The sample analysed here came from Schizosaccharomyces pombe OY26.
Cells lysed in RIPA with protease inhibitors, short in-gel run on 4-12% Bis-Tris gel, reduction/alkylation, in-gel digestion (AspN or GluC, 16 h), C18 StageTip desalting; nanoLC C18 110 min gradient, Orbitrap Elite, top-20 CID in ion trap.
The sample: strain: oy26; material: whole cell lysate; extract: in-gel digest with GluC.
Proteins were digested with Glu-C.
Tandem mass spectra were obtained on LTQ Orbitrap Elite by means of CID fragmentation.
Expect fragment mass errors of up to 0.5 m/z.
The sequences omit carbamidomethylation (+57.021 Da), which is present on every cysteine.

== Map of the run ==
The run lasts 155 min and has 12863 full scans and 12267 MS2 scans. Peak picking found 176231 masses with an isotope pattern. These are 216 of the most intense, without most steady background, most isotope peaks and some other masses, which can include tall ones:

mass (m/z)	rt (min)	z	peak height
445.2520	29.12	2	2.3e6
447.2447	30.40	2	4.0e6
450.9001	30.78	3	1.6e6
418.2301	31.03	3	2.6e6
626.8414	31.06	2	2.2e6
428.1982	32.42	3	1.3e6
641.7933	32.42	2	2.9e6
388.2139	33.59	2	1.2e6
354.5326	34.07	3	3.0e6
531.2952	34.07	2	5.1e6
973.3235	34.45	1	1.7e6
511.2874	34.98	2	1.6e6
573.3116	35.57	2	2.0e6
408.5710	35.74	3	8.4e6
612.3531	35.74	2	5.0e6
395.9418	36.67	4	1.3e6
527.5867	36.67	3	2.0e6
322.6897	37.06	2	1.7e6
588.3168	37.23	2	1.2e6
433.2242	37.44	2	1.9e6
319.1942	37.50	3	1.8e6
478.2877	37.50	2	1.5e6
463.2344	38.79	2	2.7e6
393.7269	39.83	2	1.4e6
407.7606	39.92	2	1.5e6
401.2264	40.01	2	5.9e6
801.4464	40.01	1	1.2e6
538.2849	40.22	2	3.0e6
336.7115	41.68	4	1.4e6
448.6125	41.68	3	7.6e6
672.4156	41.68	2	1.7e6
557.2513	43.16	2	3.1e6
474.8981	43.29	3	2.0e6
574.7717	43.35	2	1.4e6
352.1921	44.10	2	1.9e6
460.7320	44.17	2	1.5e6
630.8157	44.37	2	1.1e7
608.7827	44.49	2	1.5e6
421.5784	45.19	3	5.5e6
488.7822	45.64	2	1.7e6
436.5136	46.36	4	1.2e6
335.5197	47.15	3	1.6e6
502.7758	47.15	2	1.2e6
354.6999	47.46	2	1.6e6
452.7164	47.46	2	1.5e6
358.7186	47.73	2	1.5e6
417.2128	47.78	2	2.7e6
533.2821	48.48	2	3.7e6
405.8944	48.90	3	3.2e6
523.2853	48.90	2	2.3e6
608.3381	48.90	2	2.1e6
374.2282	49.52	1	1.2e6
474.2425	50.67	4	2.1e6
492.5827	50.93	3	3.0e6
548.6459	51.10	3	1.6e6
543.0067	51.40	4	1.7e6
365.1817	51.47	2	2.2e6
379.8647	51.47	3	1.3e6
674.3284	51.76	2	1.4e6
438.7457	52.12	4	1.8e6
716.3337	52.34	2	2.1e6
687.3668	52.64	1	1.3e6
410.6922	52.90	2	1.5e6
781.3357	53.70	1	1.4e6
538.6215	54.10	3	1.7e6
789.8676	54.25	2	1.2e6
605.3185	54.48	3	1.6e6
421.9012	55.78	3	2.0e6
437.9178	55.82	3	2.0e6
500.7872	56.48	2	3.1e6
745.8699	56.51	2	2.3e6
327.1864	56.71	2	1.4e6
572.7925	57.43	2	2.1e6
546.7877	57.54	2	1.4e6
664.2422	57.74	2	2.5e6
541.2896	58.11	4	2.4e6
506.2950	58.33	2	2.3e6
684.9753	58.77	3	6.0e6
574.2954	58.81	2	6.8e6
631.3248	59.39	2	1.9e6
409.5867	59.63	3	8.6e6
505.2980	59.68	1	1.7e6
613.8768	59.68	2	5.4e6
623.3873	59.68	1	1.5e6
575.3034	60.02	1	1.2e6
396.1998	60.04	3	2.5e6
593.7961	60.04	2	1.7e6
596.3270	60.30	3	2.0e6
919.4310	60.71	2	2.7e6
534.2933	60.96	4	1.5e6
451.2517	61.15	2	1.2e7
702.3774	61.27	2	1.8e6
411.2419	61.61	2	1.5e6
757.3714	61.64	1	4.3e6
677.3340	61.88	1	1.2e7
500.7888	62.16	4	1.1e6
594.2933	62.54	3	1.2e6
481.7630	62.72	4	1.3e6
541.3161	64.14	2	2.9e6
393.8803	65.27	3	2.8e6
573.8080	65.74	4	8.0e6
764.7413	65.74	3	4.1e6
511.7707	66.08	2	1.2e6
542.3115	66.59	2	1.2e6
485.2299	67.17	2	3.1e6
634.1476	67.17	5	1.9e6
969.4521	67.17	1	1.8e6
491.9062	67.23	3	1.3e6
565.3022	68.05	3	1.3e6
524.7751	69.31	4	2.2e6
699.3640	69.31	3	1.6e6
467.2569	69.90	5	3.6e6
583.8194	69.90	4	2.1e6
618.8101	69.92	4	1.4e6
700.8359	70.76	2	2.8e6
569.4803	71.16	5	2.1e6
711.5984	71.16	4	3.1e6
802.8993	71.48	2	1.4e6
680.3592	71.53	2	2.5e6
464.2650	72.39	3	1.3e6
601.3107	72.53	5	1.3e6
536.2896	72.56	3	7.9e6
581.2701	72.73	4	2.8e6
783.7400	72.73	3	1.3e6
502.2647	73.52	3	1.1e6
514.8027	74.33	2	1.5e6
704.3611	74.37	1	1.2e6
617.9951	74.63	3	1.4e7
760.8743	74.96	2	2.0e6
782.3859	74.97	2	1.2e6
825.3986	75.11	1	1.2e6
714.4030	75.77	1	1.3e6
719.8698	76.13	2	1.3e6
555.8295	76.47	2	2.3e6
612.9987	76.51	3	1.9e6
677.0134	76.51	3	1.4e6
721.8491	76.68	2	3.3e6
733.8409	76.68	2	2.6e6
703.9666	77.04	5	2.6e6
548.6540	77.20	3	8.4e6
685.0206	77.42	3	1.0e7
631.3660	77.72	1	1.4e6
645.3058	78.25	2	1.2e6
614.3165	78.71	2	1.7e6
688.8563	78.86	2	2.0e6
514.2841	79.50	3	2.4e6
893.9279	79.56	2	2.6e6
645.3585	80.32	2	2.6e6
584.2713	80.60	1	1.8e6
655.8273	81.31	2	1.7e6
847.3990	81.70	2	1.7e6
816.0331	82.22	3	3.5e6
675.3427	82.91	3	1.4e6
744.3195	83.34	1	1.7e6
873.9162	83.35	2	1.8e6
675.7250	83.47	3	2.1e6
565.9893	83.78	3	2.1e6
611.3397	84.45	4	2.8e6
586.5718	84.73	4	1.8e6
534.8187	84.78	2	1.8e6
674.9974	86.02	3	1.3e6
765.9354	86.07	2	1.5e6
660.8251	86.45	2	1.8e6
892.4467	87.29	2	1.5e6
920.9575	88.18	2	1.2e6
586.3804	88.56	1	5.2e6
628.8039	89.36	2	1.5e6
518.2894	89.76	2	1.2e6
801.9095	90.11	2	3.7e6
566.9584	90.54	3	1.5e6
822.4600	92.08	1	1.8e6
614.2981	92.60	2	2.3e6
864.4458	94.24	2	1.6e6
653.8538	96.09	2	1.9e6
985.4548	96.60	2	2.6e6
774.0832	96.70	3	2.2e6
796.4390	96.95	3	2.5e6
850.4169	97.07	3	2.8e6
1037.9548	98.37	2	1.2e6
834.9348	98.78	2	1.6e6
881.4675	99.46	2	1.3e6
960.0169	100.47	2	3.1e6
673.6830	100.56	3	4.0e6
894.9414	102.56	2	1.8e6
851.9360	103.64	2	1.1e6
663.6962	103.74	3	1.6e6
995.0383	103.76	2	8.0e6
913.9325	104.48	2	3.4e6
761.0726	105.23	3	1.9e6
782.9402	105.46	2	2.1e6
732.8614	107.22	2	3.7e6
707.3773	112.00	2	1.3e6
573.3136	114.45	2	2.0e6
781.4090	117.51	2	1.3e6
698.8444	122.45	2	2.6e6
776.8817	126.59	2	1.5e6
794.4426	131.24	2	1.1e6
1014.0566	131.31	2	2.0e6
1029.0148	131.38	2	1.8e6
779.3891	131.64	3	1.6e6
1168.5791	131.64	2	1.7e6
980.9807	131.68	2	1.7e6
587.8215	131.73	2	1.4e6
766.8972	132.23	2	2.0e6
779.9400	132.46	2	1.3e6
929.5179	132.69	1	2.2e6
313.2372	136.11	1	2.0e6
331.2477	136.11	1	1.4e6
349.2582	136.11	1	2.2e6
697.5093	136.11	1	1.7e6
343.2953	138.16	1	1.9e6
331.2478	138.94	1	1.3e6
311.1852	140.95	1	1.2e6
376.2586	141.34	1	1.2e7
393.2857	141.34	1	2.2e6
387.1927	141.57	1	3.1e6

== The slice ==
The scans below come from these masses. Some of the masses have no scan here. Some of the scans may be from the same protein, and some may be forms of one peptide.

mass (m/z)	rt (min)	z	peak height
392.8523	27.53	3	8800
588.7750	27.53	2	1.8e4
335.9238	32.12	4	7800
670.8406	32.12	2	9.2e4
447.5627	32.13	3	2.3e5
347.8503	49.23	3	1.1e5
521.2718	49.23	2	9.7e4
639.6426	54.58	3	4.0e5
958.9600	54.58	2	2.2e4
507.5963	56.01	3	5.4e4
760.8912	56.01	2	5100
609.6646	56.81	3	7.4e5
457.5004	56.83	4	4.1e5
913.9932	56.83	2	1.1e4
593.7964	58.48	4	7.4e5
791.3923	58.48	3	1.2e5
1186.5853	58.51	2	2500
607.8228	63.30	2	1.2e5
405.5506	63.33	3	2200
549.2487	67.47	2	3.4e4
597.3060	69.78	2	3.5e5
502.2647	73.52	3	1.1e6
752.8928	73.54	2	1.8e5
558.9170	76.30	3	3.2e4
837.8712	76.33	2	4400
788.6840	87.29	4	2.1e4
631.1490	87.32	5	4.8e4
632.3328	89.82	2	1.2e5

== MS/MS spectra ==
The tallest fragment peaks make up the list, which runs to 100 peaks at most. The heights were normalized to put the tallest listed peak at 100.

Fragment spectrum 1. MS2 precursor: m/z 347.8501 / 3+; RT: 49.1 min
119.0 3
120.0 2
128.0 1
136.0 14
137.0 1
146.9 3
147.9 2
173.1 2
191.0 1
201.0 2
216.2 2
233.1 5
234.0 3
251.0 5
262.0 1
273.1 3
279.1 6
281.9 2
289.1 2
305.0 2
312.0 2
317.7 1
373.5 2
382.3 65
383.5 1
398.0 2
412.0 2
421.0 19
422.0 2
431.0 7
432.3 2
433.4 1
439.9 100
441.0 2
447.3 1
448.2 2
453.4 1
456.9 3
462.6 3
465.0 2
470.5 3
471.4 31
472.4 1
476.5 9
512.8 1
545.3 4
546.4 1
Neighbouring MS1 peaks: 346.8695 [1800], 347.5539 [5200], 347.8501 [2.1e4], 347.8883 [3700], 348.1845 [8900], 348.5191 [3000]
Call: YDAFIRKE (firm, 99%)
From: Probable 5-methyltetrahydropteroyltriglutamate--homocysteine methyltransferase (met26, Q9UT19)
Assigned peaks: y_3+ = 432.3 | y_4+ = 545.3 | y_4++ = 273.1 | y_6++ = 382.3 | y_7++ = 439.9 | b_2+ = 279.1 | a_2+ = 251.0 | imm(Y) = 136.0 | y_4+ 13C = 546.4

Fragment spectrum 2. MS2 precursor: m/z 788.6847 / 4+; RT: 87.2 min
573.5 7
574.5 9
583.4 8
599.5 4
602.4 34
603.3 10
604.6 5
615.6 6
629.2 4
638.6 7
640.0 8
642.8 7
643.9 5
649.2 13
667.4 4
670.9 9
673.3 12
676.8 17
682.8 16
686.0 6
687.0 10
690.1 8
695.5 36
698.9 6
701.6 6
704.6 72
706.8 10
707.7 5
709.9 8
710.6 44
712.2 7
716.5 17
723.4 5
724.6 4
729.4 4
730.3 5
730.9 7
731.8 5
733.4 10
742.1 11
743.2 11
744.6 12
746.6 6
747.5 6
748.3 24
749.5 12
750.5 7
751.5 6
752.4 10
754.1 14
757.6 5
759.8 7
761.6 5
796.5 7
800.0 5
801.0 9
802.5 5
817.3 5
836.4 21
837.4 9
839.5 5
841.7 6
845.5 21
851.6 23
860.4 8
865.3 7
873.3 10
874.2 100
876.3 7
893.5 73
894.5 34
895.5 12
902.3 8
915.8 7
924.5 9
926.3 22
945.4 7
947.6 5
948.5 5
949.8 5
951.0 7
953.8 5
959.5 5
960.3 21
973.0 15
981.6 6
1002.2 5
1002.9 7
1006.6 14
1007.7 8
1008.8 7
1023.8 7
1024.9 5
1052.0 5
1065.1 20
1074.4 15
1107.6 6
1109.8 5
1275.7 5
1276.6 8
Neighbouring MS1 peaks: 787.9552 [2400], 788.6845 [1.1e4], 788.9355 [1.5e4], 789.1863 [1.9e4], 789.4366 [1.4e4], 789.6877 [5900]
Call: TRYAKQQASLKLPLFPTTTIGSFPQTKE (firm, 99%)
From: Probable 5-methyltetrahydropteroyltriglutamate--homocysteine methyltransferase (met26, Q9UT19)
Assigned peaks: y_5+ = 602.4 | y_7+ = 836.4 | y_8+ = 893.5 | y_9+ = 1006.6 | y_10+ = 1107.6 | b_6+ = 748.3 | b_8+ = 947.6 | b_10++ = 574.5 | b_17++ = 973.0 | y_5+ 13C = 603.3 | y_7+ 13C = 837.4 | y_8+ 13C = 894.5 | y_9+ 13C = 1007.7

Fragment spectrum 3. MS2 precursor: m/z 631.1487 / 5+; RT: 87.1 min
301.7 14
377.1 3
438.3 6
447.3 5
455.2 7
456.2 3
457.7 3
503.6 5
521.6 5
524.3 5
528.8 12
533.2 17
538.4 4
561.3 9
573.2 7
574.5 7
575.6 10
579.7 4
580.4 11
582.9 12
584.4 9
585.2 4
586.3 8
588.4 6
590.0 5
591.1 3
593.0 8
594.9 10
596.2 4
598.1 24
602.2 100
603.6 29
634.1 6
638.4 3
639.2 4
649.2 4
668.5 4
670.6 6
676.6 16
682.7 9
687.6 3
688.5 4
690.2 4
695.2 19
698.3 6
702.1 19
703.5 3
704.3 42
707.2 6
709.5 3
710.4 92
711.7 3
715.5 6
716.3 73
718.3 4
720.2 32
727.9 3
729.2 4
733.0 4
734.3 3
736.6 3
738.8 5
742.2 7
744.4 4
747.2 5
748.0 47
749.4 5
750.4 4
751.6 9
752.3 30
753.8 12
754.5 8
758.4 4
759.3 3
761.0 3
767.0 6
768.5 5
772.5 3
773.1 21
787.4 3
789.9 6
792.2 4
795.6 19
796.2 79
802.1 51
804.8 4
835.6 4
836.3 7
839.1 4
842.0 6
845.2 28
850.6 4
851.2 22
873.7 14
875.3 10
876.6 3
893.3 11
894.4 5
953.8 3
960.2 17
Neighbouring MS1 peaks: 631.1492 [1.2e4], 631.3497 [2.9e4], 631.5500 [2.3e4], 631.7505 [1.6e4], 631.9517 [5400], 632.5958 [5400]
Call: TRYAKQQASLKLPLFPTTTIGSFPQTKE (firm, 99%)
From: Probable 5-methyltetrahydropteroyltriglutamate--homocysteine methyltransferase (met26, Q9UT19)
Assigned peaks: y_3+ = 377.1 | y_5+ = 602.2 | y_6+ = 749.4 | y_8+ = 893.3 | y_13++ = 704.3 | b_15+++ = 582.9 | b_19+++ = 716.3 | b_21+++ = 773.1 | y_5-H2O+ = 584.4 | y_5++ or b_5-H2O++ = 301.7 | b_22+++ or y_22+++ = 802.1 | b_15++ or y_16-H2O++ = 873.7 | y_5-H2O+ 13C = 585.2 | y_8+ 13C = 894.4

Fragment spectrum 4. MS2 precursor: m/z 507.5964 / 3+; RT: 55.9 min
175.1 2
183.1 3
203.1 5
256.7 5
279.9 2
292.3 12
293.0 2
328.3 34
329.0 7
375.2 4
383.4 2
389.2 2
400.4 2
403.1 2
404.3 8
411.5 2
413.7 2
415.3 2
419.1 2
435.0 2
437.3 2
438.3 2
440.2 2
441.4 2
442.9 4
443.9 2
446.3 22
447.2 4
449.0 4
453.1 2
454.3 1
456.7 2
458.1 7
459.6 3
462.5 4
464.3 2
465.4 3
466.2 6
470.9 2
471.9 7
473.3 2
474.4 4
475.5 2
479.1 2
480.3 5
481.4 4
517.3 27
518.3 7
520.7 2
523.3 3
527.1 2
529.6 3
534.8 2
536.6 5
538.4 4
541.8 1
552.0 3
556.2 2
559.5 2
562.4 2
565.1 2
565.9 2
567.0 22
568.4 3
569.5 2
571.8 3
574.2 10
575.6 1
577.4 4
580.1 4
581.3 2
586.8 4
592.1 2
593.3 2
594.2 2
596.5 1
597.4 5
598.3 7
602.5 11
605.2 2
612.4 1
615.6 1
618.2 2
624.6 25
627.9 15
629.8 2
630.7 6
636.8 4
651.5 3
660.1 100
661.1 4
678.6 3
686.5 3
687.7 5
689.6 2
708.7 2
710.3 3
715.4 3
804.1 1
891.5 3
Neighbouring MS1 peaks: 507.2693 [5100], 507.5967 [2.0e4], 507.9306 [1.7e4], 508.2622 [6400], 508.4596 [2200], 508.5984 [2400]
Call: TTADLKNM[Oxidation]IAAARE (firm, 99%)
From: Probable 5-methyltetrahydropteroyltriglutamate--homocysteine methyltransferase (met26, Q9UT19)
Assigned peaks: y_3+ = 375.2 | y_5+ = 517.3 | y_10++ = 567.0 | y_11++ = 624.6 | y_12++ = 660.1 | b_2+ = 203.1 | b_11++ = 574.2 | a_2+ = 175.1 | a_6+ = 602.5 | y_5+ 13C = 518.3

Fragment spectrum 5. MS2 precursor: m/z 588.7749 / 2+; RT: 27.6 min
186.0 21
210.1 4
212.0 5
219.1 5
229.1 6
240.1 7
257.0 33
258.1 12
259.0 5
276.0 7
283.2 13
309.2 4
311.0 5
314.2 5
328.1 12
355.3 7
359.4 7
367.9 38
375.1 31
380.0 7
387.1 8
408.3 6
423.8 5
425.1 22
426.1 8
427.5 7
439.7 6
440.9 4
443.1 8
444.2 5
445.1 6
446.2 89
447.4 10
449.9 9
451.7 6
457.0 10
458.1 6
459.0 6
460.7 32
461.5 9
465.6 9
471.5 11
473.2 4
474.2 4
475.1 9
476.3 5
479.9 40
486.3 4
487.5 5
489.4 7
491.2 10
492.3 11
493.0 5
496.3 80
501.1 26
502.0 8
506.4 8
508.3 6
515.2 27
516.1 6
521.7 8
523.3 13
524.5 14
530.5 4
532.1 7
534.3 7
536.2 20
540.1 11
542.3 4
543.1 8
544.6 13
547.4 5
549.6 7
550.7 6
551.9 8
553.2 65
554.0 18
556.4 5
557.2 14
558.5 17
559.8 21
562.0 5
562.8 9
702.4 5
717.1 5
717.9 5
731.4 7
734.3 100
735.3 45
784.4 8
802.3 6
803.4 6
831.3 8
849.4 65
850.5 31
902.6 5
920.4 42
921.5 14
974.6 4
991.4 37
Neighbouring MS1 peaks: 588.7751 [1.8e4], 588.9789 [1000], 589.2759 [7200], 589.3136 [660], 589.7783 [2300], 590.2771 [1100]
Call: ANAADCKARAE (firm, 99%)
From: Probable 5-methyltetrahydropteroyltriglutamate--homocysteine methyltransferase (met26, Q9UT19)
Assigned peaks: y_2+ = 219.1 | y_3+ = 375.1 | y_4+ = 446.2 | y_6+ = 734.3 | y_6++ = 367.9 | y_7+ = 849.4 | y_8+ = 920.4 | y_8++ = 460.7 | y_9+ = 991.4 | y_9++ = 496.3 | y_10++ = 553.2 | b_2+ = 186.0 | b_3+ = 257.0 | b_4+ = 328.1 | b_5+ = 443.1 | b_7+ = 731.4 | b_8+ = 802.3 | b_9++ = 479.9 | b_10++ = 515.2 | y_5-NH3+ = 557.2 | y_7-H2O+ = 831.3 | b_3-NH3+ = 240.1 | b_4-NH3+ = 311.0 | a_3+ = 229.1 | b_5-H2O+ or y_7++ = 425.1 | y_4+ 13C = 447.4 | y_6+ 13C = 735.3 | y_7+ 13C = 850.5 | y_8+ 13C = 921.5

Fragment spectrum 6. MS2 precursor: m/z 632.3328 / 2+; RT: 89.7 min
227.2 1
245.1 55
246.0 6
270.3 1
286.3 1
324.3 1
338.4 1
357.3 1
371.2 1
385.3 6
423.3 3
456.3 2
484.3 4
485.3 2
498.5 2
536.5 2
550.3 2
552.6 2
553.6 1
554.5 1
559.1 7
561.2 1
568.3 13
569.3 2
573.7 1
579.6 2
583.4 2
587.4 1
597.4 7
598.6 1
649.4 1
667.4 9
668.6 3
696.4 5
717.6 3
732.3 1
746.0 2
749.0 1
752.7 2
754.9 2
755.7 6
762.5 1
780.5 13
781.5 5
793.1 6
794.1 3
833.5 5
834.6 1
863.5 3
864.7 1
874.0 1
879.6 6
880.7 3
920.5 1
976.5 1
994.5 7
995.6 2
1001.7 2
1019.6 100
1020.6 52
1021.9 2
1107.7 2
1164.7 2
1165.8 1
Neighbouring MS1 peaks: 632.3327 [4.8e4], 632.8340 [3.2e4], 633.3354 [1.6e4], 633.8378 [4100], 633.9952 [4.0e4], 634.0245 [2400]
Call: VGLDVLVHGEPE (firm, 99%)
From: Probable 5-methyltetrahydropteroyltriglutamate--homocysteine methyltransferase (met26, Q9UT19)
Assigned peaks: y_2+ = 245.1 | y_5+ = 568.3 | y_6+ = 667.4 | y_7+ = 780.5 | y_8+ = 879.6 | y_9+ = 994.5 | y_11+ = 1164.7 | b_4+ = 385.3 | b_5+ = 484.3 | b_6+ = 597.4 | b_7+ = 696.4 | b_8+ = 833.5 | b_10+ = 1019.6 | a_5+ = 456.3 | y_5+ 13C = 569.3 | b_6+ 13C = 598.6 | y_7+ 13C = 781.5 | b_8+ 13C = 834.6 | y_8+ 13C = 880.7 | y_9+ 13C = 995.6 | b_10+ 13C = 1020.6 | y_11+ 13C = 1165.8

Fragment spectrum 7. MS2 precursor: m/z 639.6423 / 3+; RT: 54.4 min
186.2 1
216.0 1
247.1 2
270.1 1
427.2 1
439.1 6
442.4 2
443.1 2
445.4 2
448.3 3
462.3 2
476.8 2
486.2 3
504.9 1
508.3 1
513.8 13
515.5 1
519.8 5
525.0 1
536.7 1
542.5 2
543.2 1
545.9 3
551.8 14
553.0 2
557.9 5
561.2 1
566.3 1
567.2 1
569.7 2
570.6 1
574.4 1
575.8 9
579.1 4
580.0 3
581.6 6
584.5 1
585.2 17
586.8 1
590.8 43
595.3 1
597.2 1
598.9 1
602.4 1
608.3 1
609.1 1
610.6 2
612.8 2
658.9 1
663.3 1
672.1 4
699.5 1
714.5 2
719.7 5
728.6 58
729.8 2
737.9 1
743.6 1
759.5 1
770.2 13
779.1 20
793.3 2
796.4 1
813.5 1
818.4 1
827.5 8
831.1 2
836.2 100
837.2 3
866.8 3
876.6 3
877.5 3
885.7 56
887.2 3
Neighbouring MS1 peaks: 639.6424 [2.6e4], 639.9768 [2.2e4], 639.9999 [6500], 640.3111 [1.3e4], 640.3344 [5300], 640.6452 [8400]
Call: ANAADCKARAESPITNVE (firm, 99%)
From: Probable 5-methyltetrahydropteroyltriglutamate--homocysteine methyltransferase (met26, Q9UT19)
Assigned peaks: y_2+ = 247.1 | y_4+ = 462.3 | y_12+++ = 439.1 | b_14++ = 728.6 | b_15++ = 779.1 | b_16++ = 836.2 | b_17++ = 885.7 | b_17+++ = 590.8 | b_15-H2O+++ = 513.8 | b_16-H2O+++ = 551.8 | b_15-H2O++ or b_15-NH3++ = 770.2

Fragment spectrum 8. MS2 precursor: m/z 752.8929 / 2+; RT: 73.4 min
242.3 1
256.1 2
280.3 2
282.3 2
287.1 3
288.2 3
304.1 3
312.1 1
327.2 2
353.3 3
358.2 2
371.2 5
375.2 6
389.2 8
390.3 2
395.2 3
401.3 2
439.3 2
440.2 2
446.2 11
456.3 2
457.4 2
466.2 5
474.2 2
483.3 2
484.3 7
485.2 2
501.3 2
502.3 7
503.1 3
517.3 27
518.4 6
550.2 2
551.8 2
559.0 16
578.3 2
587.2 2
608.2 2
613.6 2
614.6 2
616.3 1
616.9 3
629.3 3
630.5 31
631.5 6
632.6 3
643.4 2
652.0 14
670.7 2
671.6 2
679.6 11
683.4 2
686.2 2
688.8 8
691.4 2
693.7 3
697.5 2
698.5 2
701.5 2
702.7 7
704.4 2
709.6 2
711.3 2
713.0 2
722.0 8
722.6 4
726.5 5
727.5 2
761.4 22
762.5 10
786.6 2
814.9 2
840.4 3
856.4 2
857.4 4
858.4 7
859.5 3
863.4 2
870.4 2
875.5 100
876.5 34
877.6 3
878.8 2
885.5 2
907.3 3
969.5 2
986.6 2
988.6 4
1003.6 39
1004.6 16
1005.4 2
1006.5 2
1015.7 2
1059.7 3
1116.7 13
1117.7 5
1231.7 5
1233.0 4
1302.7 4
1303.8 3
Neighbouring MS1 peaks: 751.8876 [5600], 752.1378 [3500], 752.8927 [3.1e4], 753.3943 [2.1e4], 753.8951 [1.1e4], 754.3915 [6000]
Compared with scan 4, this peptide measures about 16.00 Da lighter. Shared peaks include that scan's y_3+ and y_5+. Moved by the same mass, divided by the ion's charge: that scan's y_10++ to 559.0, y_12++ to 652.0.
Call: TTADLKNMIAAARE (firm, 99%)
From: Probable 5-methyltetrahydropteroyltriglutamate--homocysteine methyltransferase (met26, Q9UT19)
Assigned peaks: y_2+ = 304.1 | y_3+ = 375.2 | y_4+ = 446.2 | y_5+ = 517.3 | y_7+ = 761.4 | y_8+ = 875.5 | y_9+ = 1003.6 | y_10+ = 1116.7 | y_10++ = 559.0 | y_11+ = 1231.7 | y_12+ = 1302.7 | y_12++ = 652.0 | b_4+ = 389.2 | b_5+ = 502.3 | b_9+ = 988.6 | b_13++ = 679.6 | y_2-NH3+ = 287.1 | y_9-NH3+ = 986.6 | b_4-H2O+ = 371.2 | b_5-H2O+ = 484.3 | b_7-H2O+ = 726.5 | a_5+ = 474.2 | y_6+ or b_6+ = 630.5 | b_4+ 13C = 390.3 | y_5+ 13C = 518.4 | y_7+ 13C = 762.5 | y_8+ 13C = 876.5 | y_9+ 13C = 1004.6 | y_10+ 13C = 1117.7 | y_12+ 13C = 1303.8

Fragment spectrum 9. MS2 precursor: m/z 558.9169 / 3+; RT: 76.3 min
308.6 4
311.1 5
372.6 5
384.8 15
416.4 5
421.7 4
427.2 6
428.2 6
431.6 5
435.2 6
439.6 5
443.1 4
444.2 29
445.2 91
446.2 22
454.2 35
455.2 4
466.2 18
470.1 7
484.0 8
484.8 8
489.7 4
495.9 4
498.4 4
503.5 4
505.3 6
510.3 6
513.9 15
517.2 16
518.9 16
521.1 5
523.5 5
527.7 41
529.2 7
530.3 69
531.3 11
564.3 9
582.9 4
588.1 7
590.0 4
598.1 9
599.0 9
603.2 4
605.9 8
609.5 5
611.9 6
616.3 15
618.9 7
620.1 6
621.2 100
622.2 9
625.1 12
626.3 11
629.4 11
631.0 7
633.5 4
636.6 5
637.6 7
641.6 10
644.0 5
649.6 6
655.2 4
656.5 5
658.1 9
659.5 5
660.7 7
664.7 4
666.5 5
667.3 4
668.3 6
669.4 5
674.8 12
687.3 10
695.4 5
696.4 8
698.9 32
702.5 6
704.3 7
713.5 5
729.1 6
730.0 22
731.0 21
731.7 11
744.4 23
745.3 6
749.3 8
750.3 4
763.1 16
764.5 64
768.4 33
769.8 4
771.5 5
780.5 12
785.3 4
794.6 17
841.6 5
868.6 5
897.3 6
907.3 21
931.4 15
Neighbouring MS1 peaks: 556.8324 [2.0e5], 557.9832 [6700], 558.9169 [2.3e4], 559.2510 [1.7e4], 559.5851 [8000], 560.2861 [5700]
Call: RNDMVQYFGERME (firm, 99%)
From: Probable 5-methyltetrahydropteroyltriglutamate--homocysteine methyltransferase (met26, Q9UT19)
Assigned peaks: y_3+ = 435.2 | y_4+ = 564.3 | y_5+ = 621.2 | y_6+ = 768.4 | y_6++ = 384.8 | y_7+ = 931.4 | y_8++ = 530.3 | b_4+ = 517.2 | b_5+ = 616.3 | b_6+ = 744.4 | b_7+ = 907.3 | b_7++ = 454.2 | b_8++ = 527.7 | b_11++ = 698.9 | b_12++ = 764.5 | y_5-H2O+ = 603.2 | b_7-H2O++ = 445.2 | b_8-H2O++ = 518.9 | y_7++ or b_11+++ = 466.2 | y_5+ 13C = 622.2 | b_6+ 13C = 745.3

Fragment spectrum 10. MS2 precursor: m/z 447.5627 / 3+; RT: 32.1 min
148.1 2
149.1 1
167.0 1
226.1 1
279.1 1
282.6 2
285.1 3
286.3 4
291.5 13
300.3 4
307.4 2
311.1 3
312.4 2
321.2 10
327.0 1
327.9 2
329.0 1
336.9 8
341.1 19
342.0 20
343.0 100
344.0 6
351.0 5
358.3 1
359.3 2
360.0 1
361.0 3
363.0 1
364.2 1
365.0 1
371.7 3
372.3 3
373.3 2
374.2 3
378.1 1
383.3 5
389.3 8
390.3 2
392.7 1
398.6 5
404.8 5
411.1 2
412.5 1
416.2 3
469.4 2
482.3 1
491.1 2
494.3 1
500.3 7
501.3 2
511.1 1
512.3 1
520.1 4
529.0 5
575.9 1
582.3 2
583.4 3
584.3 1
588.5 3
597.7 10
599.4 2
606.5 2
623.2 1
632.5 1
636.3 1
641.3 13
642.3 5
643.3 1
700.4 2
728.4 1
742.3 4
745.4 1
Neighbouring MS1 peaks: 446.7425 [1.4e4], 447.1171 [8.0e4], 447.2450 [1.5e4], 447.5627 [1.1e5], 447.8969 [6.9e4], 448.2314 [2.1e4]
Call: RQSKVTPQMHE (firm, 99%)
From: Probable 5-methyltetrahydropteroyltriglutamate--homocysteine methyltransferase (met26, Q9UT19)
Assigned peaks: y_1+ = 148.1 | y_3+ = 416.2 | y_5+ = 641.3 | y_5++ = 321.2 | y_6+ = 742.3 | y_6++ = 371.7 | b_4+ = 500.3 | b_5+ = 599.4 | b_5++ = 300.3 | b_10++ = 597.7 | b_5-H2O++ or b_5-NH3++ = 291.5 | b_6-H2O++ or b_6-NH3++ = 342.0 | b_4+ 13C = 501.3 | y_5+ 13C = 642.3

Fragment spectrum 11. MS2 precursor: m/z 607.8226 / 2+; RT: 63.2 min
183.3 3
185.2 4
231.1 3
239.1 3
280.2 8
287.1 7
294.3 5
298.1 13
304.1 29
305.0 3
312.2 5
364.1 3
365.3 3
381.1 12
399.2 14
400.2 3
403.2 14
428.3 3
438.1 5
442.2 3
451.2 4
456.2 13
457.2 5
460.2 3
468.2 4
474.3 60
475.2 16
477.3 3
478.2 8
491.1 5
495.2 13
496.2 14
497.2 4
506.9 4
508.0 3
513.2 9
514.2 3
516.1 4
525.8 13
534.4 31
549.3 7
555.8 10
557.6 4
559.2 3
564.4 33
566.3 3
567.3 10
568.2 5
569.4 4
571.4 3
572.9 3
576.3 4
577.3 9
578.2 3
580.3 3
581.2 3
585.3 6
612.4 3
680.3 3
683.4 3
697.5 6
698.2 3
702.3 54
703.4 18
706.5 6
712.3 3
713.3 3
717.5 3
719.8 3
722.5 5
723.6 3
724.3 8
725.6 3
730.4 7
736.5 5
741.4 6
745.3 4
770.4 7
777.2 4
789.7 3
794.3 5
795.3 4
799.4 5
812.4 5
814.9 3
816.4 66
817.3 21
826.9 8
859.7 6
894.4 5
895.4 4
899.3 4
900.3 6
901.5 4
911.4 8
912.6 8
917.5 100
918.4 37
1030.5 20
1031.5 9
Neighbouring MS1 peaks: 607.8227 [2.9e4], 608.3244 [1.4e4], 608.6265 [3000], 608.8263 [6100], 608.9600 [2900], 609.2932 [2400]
Call: SPITNVEAVRE (firm, 99%)
From: Probable 5-methyltetrahydropteroyltriglutamate--homocysteine methyltransferase (met26, Q9UT19)
Assigned peaks: y_2+ = 304.1 | y_3+ = 403.2 | y_4+ = 474.3 | y_6+ = 702.3 | y_7+ = 816.4 | y_8+ = 917.5 | y_9+ = 1030.5 | y_10++ = 564.4 | b_2+ = 185.2 | b_3+ = 298.1 | b_4+ = 399.2 | b_5+ = 513.2 | b_7+ = 741.4 | b_8+ = 812.4 | b_9+ = 911.4 | b_10++ = 534.4 | y_2-NH3+ = 287.1 | y_4-H2O+ = 456.2 | y_5-H2O+ = 585.3 | b_3-H2O+ = 280.2 | b_4-H2O+ = 381.1 | b_5-H2O+ = 495.2 | b_5-NH3+ = 496.2 | b_7-NH3+ = 724.3 | b_9-NH3+ = 894.4 | b_4+ 13C = 400.2 | y_4+ 13C = 475.2 | b_5-NH3+ 13C = 497.2 | b_5+ 13C = 514.2 | y_6+ 13C = 703.4 | y_7+ 13C = 817.3 | y_8+ 13C = 918.4 | y_9+ 13C = 1031.5

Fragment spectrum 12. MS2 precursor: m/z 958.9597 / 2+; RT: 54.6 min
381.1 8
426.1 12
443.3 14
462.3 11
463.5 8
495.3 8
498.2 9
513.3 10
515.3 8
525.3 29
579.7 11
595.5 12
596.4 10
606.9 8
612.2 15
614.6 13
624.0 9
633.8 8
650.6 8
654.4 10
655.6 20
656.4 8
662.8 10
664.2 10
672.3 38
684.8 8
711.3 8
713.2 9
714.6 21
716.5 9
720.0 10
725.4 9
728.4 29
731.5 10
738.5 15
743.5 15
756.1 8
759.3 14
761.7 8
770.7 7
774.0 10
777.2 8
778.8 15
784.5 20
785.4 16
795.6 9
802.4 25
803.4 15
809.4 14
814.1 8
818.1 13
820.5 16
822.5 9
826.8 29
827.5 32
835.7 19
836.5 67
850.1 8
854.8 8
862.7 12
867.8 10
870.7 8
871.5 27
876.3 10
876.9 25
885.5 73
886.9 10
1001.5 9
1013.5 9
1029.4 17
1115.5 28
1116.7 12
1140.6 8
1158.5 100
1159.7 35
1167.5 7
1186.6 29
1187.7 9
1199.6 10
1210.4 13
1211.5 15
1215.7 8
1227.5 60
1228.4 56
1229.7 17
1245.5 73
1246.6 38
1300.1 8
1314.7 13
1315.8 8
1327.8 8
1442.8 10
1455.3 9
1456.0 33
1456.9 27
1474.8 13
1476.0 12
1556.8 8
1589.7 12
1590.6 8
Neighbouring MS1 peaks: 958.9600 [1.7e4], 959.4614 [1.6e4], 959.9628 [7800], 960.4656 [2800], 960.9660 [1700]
Against scan 5, the neutral mass is about 740.37 Da heavier. Shared peaks include scan 5's b_5+, b_8+ and b_10++. Moved by the same mass: that scan's y_3+ to 1115.5 (y_10+ here), y_4+ to 1186.6 (y_11+ here), y_6+ to 1474.8 (y_13+ here), y_7+ to 1589.7 (y_14+ here).
Call: ANAADCKARAESPITNVE (firm, 99%)
From: Probable 5-methyltetrahydropteroyltriglutamate--homocysteine methyltransferase (met26, Q9UT19)
Assigned peaks: y_4+ = 462.3 | y_6+ = 672.3 | y_7+ = 759.3 | y_10+ = 1115.5 | y_11+ = 1186.6 | y_12+ = 1314.7 | y_13+ = 1474.8 | y_14+ = 1589.7 | b_5+ = 443.3 | b_8+ = 802.4 | b_10+ = 1029.4 | b_10++ = 515.3 | b_11+ = 1158.5 | b_12+ = 1245.5 | b_15+ = 1556.8 | b_17++ = 885.5 | b_5-NH3+ = 426.1 | b_12-H2O+ = 1227.5 | a_10+ = 1001.5 | b_8+ 13C = 803.4 | y_10+ 13C = 1116.7 | b_11+ 13C = 1159.7 | y_11+ 13C = 1187.7 | b_12-H2O+ 13C = 1228.4 | b_12+ 13C = 1246.6 | y_12+ 13C = 1315.8 | y_13+ 13C = 1476.0 | y_14+ 13C = 1590.6

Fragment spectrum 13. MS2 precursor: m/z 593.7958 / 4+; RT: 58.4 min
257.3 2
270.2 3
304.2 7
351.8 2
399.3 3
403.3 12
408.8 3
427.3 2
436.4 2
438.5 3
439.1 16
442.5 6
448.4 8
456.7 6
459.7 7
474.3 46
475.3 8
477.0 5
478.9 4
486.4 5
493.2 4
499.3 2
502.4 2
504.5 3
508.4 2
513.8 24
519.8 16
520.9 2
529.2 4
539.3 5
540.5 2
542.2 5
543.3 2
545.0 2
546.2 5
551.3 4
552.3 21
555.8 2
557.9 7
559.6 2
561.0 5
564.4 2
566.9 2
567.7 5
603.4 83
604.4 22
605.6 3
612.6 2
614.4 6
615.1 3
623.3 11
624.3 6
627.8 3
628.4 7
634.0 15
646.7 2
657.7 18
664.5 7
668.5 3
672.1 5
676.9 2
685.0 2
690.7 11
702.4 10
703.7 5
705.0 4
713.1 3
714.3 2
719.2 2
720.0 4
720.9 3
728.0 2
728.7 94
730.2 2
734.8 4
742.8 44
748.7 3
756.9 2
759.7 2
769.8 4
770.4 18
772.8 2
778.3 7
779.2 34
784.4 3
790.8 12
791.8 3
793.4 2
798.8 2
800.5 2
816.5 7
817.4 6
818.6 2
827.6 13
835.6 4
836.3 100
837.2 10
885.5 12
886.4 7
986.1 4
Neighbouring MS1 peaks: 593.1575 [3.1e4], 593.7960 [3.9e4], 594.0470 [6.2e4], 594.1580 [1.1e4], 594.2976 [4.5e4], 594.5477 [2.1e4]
Compared with scan 7, the neutral mass is about 455.25 Da heavier. Recurring here: that scan's b_14++, b_15++ and b_16++. Moved by the same mass, divided by the ion's charge: that scan's b_17+++ to 742.8 (b_21+++ here), y_2+ to 702.4 (y_6+ here).
Call: ANAADCKARAESPITNVEAVRE (firm, 99%)
From: Probable 5-methyltetrahydropteroyltriglutamate--homocysteine methyltransferase (met26, Q9UT19)
Assigned peaks: y_2+ = 304.2 | y_3+ = 403.3 | y_4+ = 474.3 | y_5+ = 603.4 | y_6+ = 702.4 | y_7+ = 816.5 | b_12++ = 623.3 | b_13+++ = 448.4 | b_14++ = 728.7 | b_15++ = 779.2 | b_15+++ = 519.8 | b_16++ = 836.3 | b_18+++ = 634.0 | b_19+++ = 657.7 | b_20+++ = 690.7 | b_21+++ = 742.8 | b_8-H2O+ = 784.4 | b_17++ or y_16++ = 885.5 | y_4+ 13C = 475.3 | y_5+ 13C = 604.4

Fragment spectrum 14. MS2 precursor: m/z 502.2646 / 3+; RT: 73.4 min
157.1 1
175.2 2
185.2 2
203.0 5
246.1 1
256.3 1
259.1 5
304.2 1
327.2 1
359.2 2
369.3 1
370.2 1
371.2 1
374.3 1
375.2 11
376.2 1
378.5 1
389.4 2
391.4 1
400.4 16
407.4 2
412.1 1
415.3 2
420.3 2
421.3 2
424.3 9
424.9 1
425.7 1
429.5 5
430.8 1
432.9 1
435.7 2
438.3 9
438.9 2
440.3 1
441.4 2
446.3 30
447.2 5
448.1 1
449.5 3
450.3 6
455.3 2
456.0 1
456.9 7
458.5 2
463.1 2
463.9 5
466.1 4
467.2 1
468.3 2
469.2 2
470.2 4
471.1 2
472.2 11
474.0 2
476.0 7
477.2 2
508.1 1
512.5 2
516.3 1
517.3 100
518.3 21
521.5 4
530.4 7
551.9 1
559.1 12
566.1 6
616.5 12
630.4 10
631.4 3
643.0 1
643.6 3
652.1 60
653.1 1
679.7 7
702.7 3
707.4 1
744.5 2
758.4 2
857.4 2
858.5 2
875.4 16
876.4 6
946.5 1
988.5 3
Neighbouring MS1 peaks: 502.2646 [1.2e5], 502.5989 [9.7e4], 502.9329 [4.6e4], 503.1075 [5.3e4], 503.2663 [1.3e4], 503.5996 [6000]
Same neutral mass as scan 8, at another charge and at about the same time. Recurring here: scan 8's b_9+, y_3+, y_4+, y_5+, y_10++ and y_12++.
Call: TTADLKNMIAAARE (firm, 99%)
From: Probable 5-methyltetrahydropteroyltriglutamate--homocysteine methyltransferase (met26, Q9UT19)
Assigned peaks: y_3+ = 375.2 | y_4+ = 446.3 | y_5+ = 517.3 | y_5++ = 259.1 | y_10++ = 559.1 | y_11++ = 616.5 | y_12++ = 652.1 | b_2+ = 203.0 | b_7+ = 744.5 | b_9+ = 988.5 | b_10++ = 530.4 | y_8++ or b_8++ = 438.3 | y_6+ or b_6+ = 630.4 | y_8+ or b_8+ = 875.4 | y_3+ 13C = 376.2 | y_4+ 13C = 447.2 | y_5+ 13C = 518.3

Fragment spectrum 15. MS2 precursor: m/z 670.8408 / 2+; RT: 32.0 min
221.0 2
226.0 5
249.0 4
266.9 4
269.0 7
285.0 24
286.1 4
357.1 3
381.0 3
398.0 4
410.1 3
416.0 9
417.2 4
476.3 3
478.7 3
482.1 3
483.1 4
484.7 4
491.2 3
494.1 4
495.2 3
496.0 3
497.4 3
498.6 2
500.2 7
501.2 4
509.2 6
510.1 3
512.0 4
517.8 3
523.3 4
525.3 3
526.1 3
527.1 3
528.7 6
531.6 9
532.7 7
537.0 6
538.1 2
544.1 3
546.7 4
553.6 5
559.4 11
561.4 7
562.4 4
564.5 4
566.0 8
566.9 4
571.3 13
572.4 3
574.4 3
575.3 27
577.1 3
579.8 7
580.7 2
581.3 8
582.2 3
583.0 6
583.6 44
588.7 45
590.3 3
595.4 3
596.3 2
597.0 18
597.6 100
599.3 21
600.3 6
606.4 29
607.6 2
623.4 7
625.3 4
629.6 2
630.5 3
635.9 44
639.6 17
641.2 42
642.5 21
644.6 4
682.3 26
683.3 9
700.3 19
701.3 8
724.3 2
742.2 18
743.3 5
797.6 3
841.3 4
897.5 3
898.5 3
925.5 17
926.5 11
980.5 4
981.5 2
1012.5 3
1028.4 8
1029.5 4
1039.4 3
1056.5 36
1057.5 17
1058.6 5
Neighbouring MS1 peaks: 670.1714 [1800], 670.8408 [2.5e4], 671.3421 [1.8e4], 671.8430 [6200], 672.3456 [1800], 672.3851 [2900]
The same neutral mass as scan 10, in a different charge state and at about the same time. Shared peaks include scan 10's b_4+, b_5+, b_10++, y_3+, y_5+ and y_6+.
Call: RQSKVTPQMHE (firm, 99%)
From: Probable 5-methyltetrahydropteroyltriglutamate--homocysteine methyltransferase (met26, Q9UT19)
Assigned peaks: y_3+ = 416.0 | y_4+ = 544.1 | y_5+ = 641.2 | y_6+ = 742.2 | y_7+ = 841.3 | b_4+ = 500.2 | b_5+ = 599.3 | b_6+ = 700.3 | b_8+ = 925.5 | b_10++ = 597.6 | y_3-H2O+ = 398.0 | y_4-H2O+ = 526.1 | y_6-H2O+ = 724.3 | b_4-NH3+ = 483.1 | b_5-H2O+ = 581.3 | b_6-H2O+ = 682.3 | a_5+ = 571.3 | y_2+ or b_2+ = 285.0 | y_9+ or b_9+ = 1056.5 | b_5+ 13C = 600.3 | b_6+ 13C = 701.3 | y_6+ 13C = 743.3 | b_8+ 13C = 926.5

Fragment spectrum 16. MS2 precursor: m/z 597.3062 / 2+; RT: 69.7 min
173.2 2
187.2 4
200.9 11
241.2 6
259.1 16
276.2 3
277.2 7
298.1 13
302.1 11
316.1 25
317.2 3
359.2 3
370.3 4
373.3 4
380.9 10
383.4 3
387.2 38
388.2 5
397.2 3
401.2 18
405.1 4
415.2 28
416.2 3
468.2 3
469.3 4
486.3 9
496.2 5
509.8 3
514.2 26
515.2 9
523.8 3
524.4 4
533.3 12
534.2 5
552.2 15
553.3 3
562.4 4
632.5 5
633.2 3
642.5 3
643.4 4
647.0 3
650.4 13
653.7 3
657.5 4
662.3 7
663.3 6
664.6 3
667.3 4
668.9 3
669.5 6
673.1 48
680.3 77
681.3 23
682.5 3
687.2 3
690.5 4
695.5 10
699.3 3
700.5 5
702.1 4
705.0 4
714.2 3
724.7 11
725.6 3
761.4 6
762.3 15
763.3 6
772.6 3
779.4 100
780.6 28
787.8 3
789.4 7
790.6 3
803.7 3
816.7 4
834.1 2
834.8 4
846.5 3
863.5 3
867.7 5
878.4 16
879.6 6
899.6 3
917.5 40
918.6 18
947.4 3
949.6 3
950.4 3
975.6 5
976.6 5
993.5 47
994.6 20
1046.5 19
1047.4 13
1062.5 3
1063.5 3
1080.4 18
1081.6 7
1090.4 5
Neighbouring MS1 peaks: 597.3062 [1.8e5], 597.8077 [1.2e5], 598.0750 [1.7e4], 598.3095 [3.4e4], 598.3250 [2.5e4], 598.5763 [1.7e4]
Call: ISDVVKFQEE (firm, 99%)
From: Probable 5-methyltetrahydropteroyltriglutamate--homocysteine methyltransferase (met26, Q9UT19)
Assigned peaks: y_3+ = 405.1 | y_4+ = 552.2 | y_5+ = 680.3 | y_6+ = 779.4 | y_7+ = 878.4 | y_8+ = 993.5 | y_9+ = 1080.4 | b_2+ = 200.9 | b_3+ = 316.1 | b_4+ = 415.2 | b_5+ = 514.2 | b_6+ = 642.5 | b_7+ = 789.4 | b_8+ = 917.5 | b_9+ = 1046.5 | y_2-H2O+ = 259.1 | y_5-H2O+ = 662.3 | y_6-NH3+ = 762.3 | y_9-H2O+ = 1062.5 | b_3-H2O+ = 298.1 | b_4-H2O+ = 397.2 | b_5-H2O+ = 496.2 | a_2+ = 173.2 | a_4+ = 387.2 | a_5+ = 486.3 | b_4+ 13C = 416.2 | b_5+ 13C = 515.2 | y_4+ 13C = 553.3 | y_5+ 13C = 681.3 | y_6-NH3+ 13C = 763.3 | b_7+ 13C = 790.6 | y_7+ 13C = 879.6 | b_8+ 13C = 918.6 | y_8+ 13C = 994.6 | b_9+ 13C = 1047.4 | y_9+ 13C = 1081.6

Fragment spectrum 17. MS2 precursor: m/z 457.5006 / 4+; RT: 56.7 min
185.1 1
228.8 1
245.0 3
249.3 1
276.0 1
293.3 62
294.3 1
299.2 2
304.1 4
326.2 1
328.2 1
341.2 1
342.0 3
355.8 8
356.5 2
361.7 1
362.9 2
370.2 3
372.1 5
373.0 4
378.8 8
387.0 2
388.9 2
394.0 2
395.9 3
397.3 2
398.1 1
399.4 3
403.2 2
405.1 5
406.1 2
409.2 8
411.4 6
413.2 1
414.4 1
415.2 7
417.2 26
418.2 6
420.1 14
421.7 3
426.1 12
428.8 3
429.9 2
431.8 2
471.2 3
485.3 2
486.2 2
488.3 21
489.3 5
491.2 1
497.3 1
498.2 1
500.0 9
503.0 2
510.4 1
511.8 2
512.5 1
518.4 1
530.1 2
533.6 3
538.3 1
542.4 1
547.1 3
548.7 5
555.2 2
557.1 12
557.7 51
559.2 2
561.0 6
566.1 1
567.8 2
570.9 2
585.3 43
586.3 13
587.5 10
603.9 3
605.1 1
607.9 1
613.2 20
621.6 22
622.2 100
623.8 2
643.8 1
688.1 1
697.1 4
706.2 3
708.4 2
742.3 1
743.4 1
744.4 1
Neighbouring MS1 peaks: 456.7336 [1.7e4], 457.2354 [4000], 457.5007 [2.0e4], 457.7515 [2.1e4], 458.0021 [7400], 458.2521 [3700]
Call: KAGIKVIQCDEPALRE (firm, 99%)
From: Probable 5-methyltetrahydropteroyltriglutamate--homocysteine methyltransferase (met26, Q9UT19)
Assigned peaks: y_2+ = 304.1 | y_3+ = 417.2 | y_4+ = 488.3 | y_5+ = 585.3 | y_5++ = 293.3 | b_4+ = 370.2 | b_8++ = 420.1 | b_9++ = 500.0 | b_10++ = 557.7 | b_11++ = 622.2 | b_11-H2O++ or b_11-NH3++ = 613.2 | y_3+ 13C = 418.2 | y_4+ 13C = 489.3 | y_5+ 13C = 586.3

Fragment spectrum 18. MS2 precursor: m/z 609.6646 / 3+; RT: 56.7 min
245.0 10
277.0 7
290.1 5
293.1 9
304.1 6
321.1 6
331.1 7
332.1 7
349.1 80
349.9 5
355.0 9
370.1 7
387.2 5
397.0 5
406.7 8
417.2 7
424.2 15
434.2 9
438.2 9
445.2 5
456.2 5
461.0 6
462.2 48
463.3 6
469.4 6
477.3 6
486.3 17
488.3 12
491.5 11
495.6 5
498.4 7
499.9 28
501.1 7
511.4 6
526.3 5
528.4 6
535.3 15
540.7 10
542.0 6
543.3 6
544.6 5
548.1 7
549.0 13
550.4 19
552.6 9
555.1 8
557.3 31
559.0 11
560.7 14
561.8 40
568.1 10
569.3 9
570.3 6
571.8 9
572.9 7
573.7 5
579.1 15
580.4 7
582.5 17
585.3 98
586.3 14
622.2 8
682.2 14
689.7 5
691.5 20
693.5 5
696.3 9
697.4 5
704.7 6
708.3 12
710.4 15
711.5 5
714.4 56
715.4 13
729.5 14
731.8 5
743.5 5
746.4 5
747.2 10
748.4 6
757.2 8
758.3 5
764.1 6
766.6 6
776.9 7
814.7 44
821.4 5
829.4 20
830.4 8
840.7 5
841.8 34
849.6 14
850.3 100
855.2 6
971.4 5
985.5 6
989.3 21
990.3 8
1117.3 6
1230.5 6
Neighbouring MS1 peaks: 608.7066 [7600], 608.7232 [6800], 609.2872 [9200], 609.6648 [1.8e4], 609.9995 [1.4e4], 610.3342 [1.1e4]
Same neutral mass as scan 17, in a different charge state and at about the same time. Shared peaks include that scan's b_4+, b_9++, b_10++, y_2+, y_3+, y_4+, y_5+ and y_5++.
Call: KAGIKVIQCDEPALRE (firm, 99%)
From: Probable 5-methyltetrahydropteroyltriglutamate--homocysteine methyltransferase (met26, Q9UT19)
Assigned peaks: y_2+ = 304.1 | y_3+ = 417.2 | y_4+ = 488.3 | y_5+ = 585.3 | y_5++ = 293.1 | y_6+ = 714.4 | y_7+ = 829.4 | y_8+ = 989.3 | y_10+ = 1230.5 | y_12++ = 729.5 | y_14++ = 814.7 | y_15++ = 850.3 | b_4+ = 370.1 | b_5+ = 498.4 | b_7+ = 710.4 | b_9++ = 499.9 | b_10++ = 557.3 | y_8-H2O+ = 971.4 | y_9-H2O++ = 550.4 | y_5+ 13C = 586.3 | b_7+ 13C = 711.5 | y_6+ 13C = 715.4 | y_7+ 13C = 830.4 | y_8+ 13C = 990.3

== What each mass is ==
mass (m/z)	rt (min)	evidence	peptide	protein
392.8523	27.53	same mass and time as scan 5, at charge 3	ANAADCKARAE	met26
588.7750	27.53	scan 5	ANAADCKARAE	met26
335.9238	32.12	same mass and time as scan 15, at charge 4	RQSKVTPQMHE	met26
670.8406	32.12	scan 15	RQSKVTPQMHE	met26
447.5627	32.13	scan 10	RQSKVTPQMHE	met26
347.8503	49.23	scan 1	YDAFIRKE	met26
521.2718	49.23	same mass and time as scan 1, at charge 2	YDAFIRKE	met26
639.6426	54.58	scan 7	ANAADCKARAESPITNVE	met26
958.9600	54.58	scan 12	ANAADCKARAESPITNVE	met26
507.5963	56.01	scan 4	TTADLKNM[Oxidation]IAAARE	met26
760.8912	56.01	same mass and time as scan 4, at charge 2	TTADLKNM[Oxidation]IAAARE	met26
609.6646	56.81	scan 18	KAGIKVIQCDEPALRE	met26
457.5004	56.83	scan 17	KAGIKVIQCDEPALRE	met26
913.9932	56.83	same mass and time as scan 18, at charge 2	KAGIKVIQCDEPALRE	met26
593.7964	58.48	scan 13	ANAADCKARAESPITNVEAVRE	met26
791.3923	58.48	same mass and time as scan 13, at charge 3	ANAADCKARAESPITNVEAVRE	met26
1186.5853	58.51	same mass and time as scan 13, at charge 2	ANAADCKARAESPITNVEAVRE	met26
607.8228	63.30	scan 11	SPITNVEAVRE	met26
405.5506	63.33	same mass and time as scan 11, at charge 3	SPITNVEAVRE	met26
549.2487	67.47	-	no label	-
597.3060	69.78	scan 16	ISDVVKFQEE	met26
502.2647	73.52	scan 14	TTADLKNMIAAARE	met26
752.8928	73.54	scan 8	TTADLKNMIAAARE	met26
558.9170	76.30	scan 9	RNDMVQYFGERME	met26
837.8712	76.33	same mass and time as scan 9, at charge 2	RNDMVQYFGERME	met26
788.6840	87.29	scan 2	TRYAKQQASLKLPLFPTTTIGSFPQTKE	met26
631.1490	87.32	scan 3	TRYAKQQASLKLPLFPTTTIGSFPQTKE	met26
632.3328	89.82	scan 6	VGLDVLVHGEPE	met26

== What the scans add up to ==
- Scans 1, 2, 3, 4, 5, 6, 7, 8, 9, 10, 11, 12, 13, 14, 15, 16, 17 and 18: 12 peptides of Probable 5-methyltetrahydropteroyltriglutamate--homocysteine methyltransferase (met26, Q9UT19). These scans cover residues 384-416, 423-450, 468-510, 601-616 and 745-758 of its 764 residues.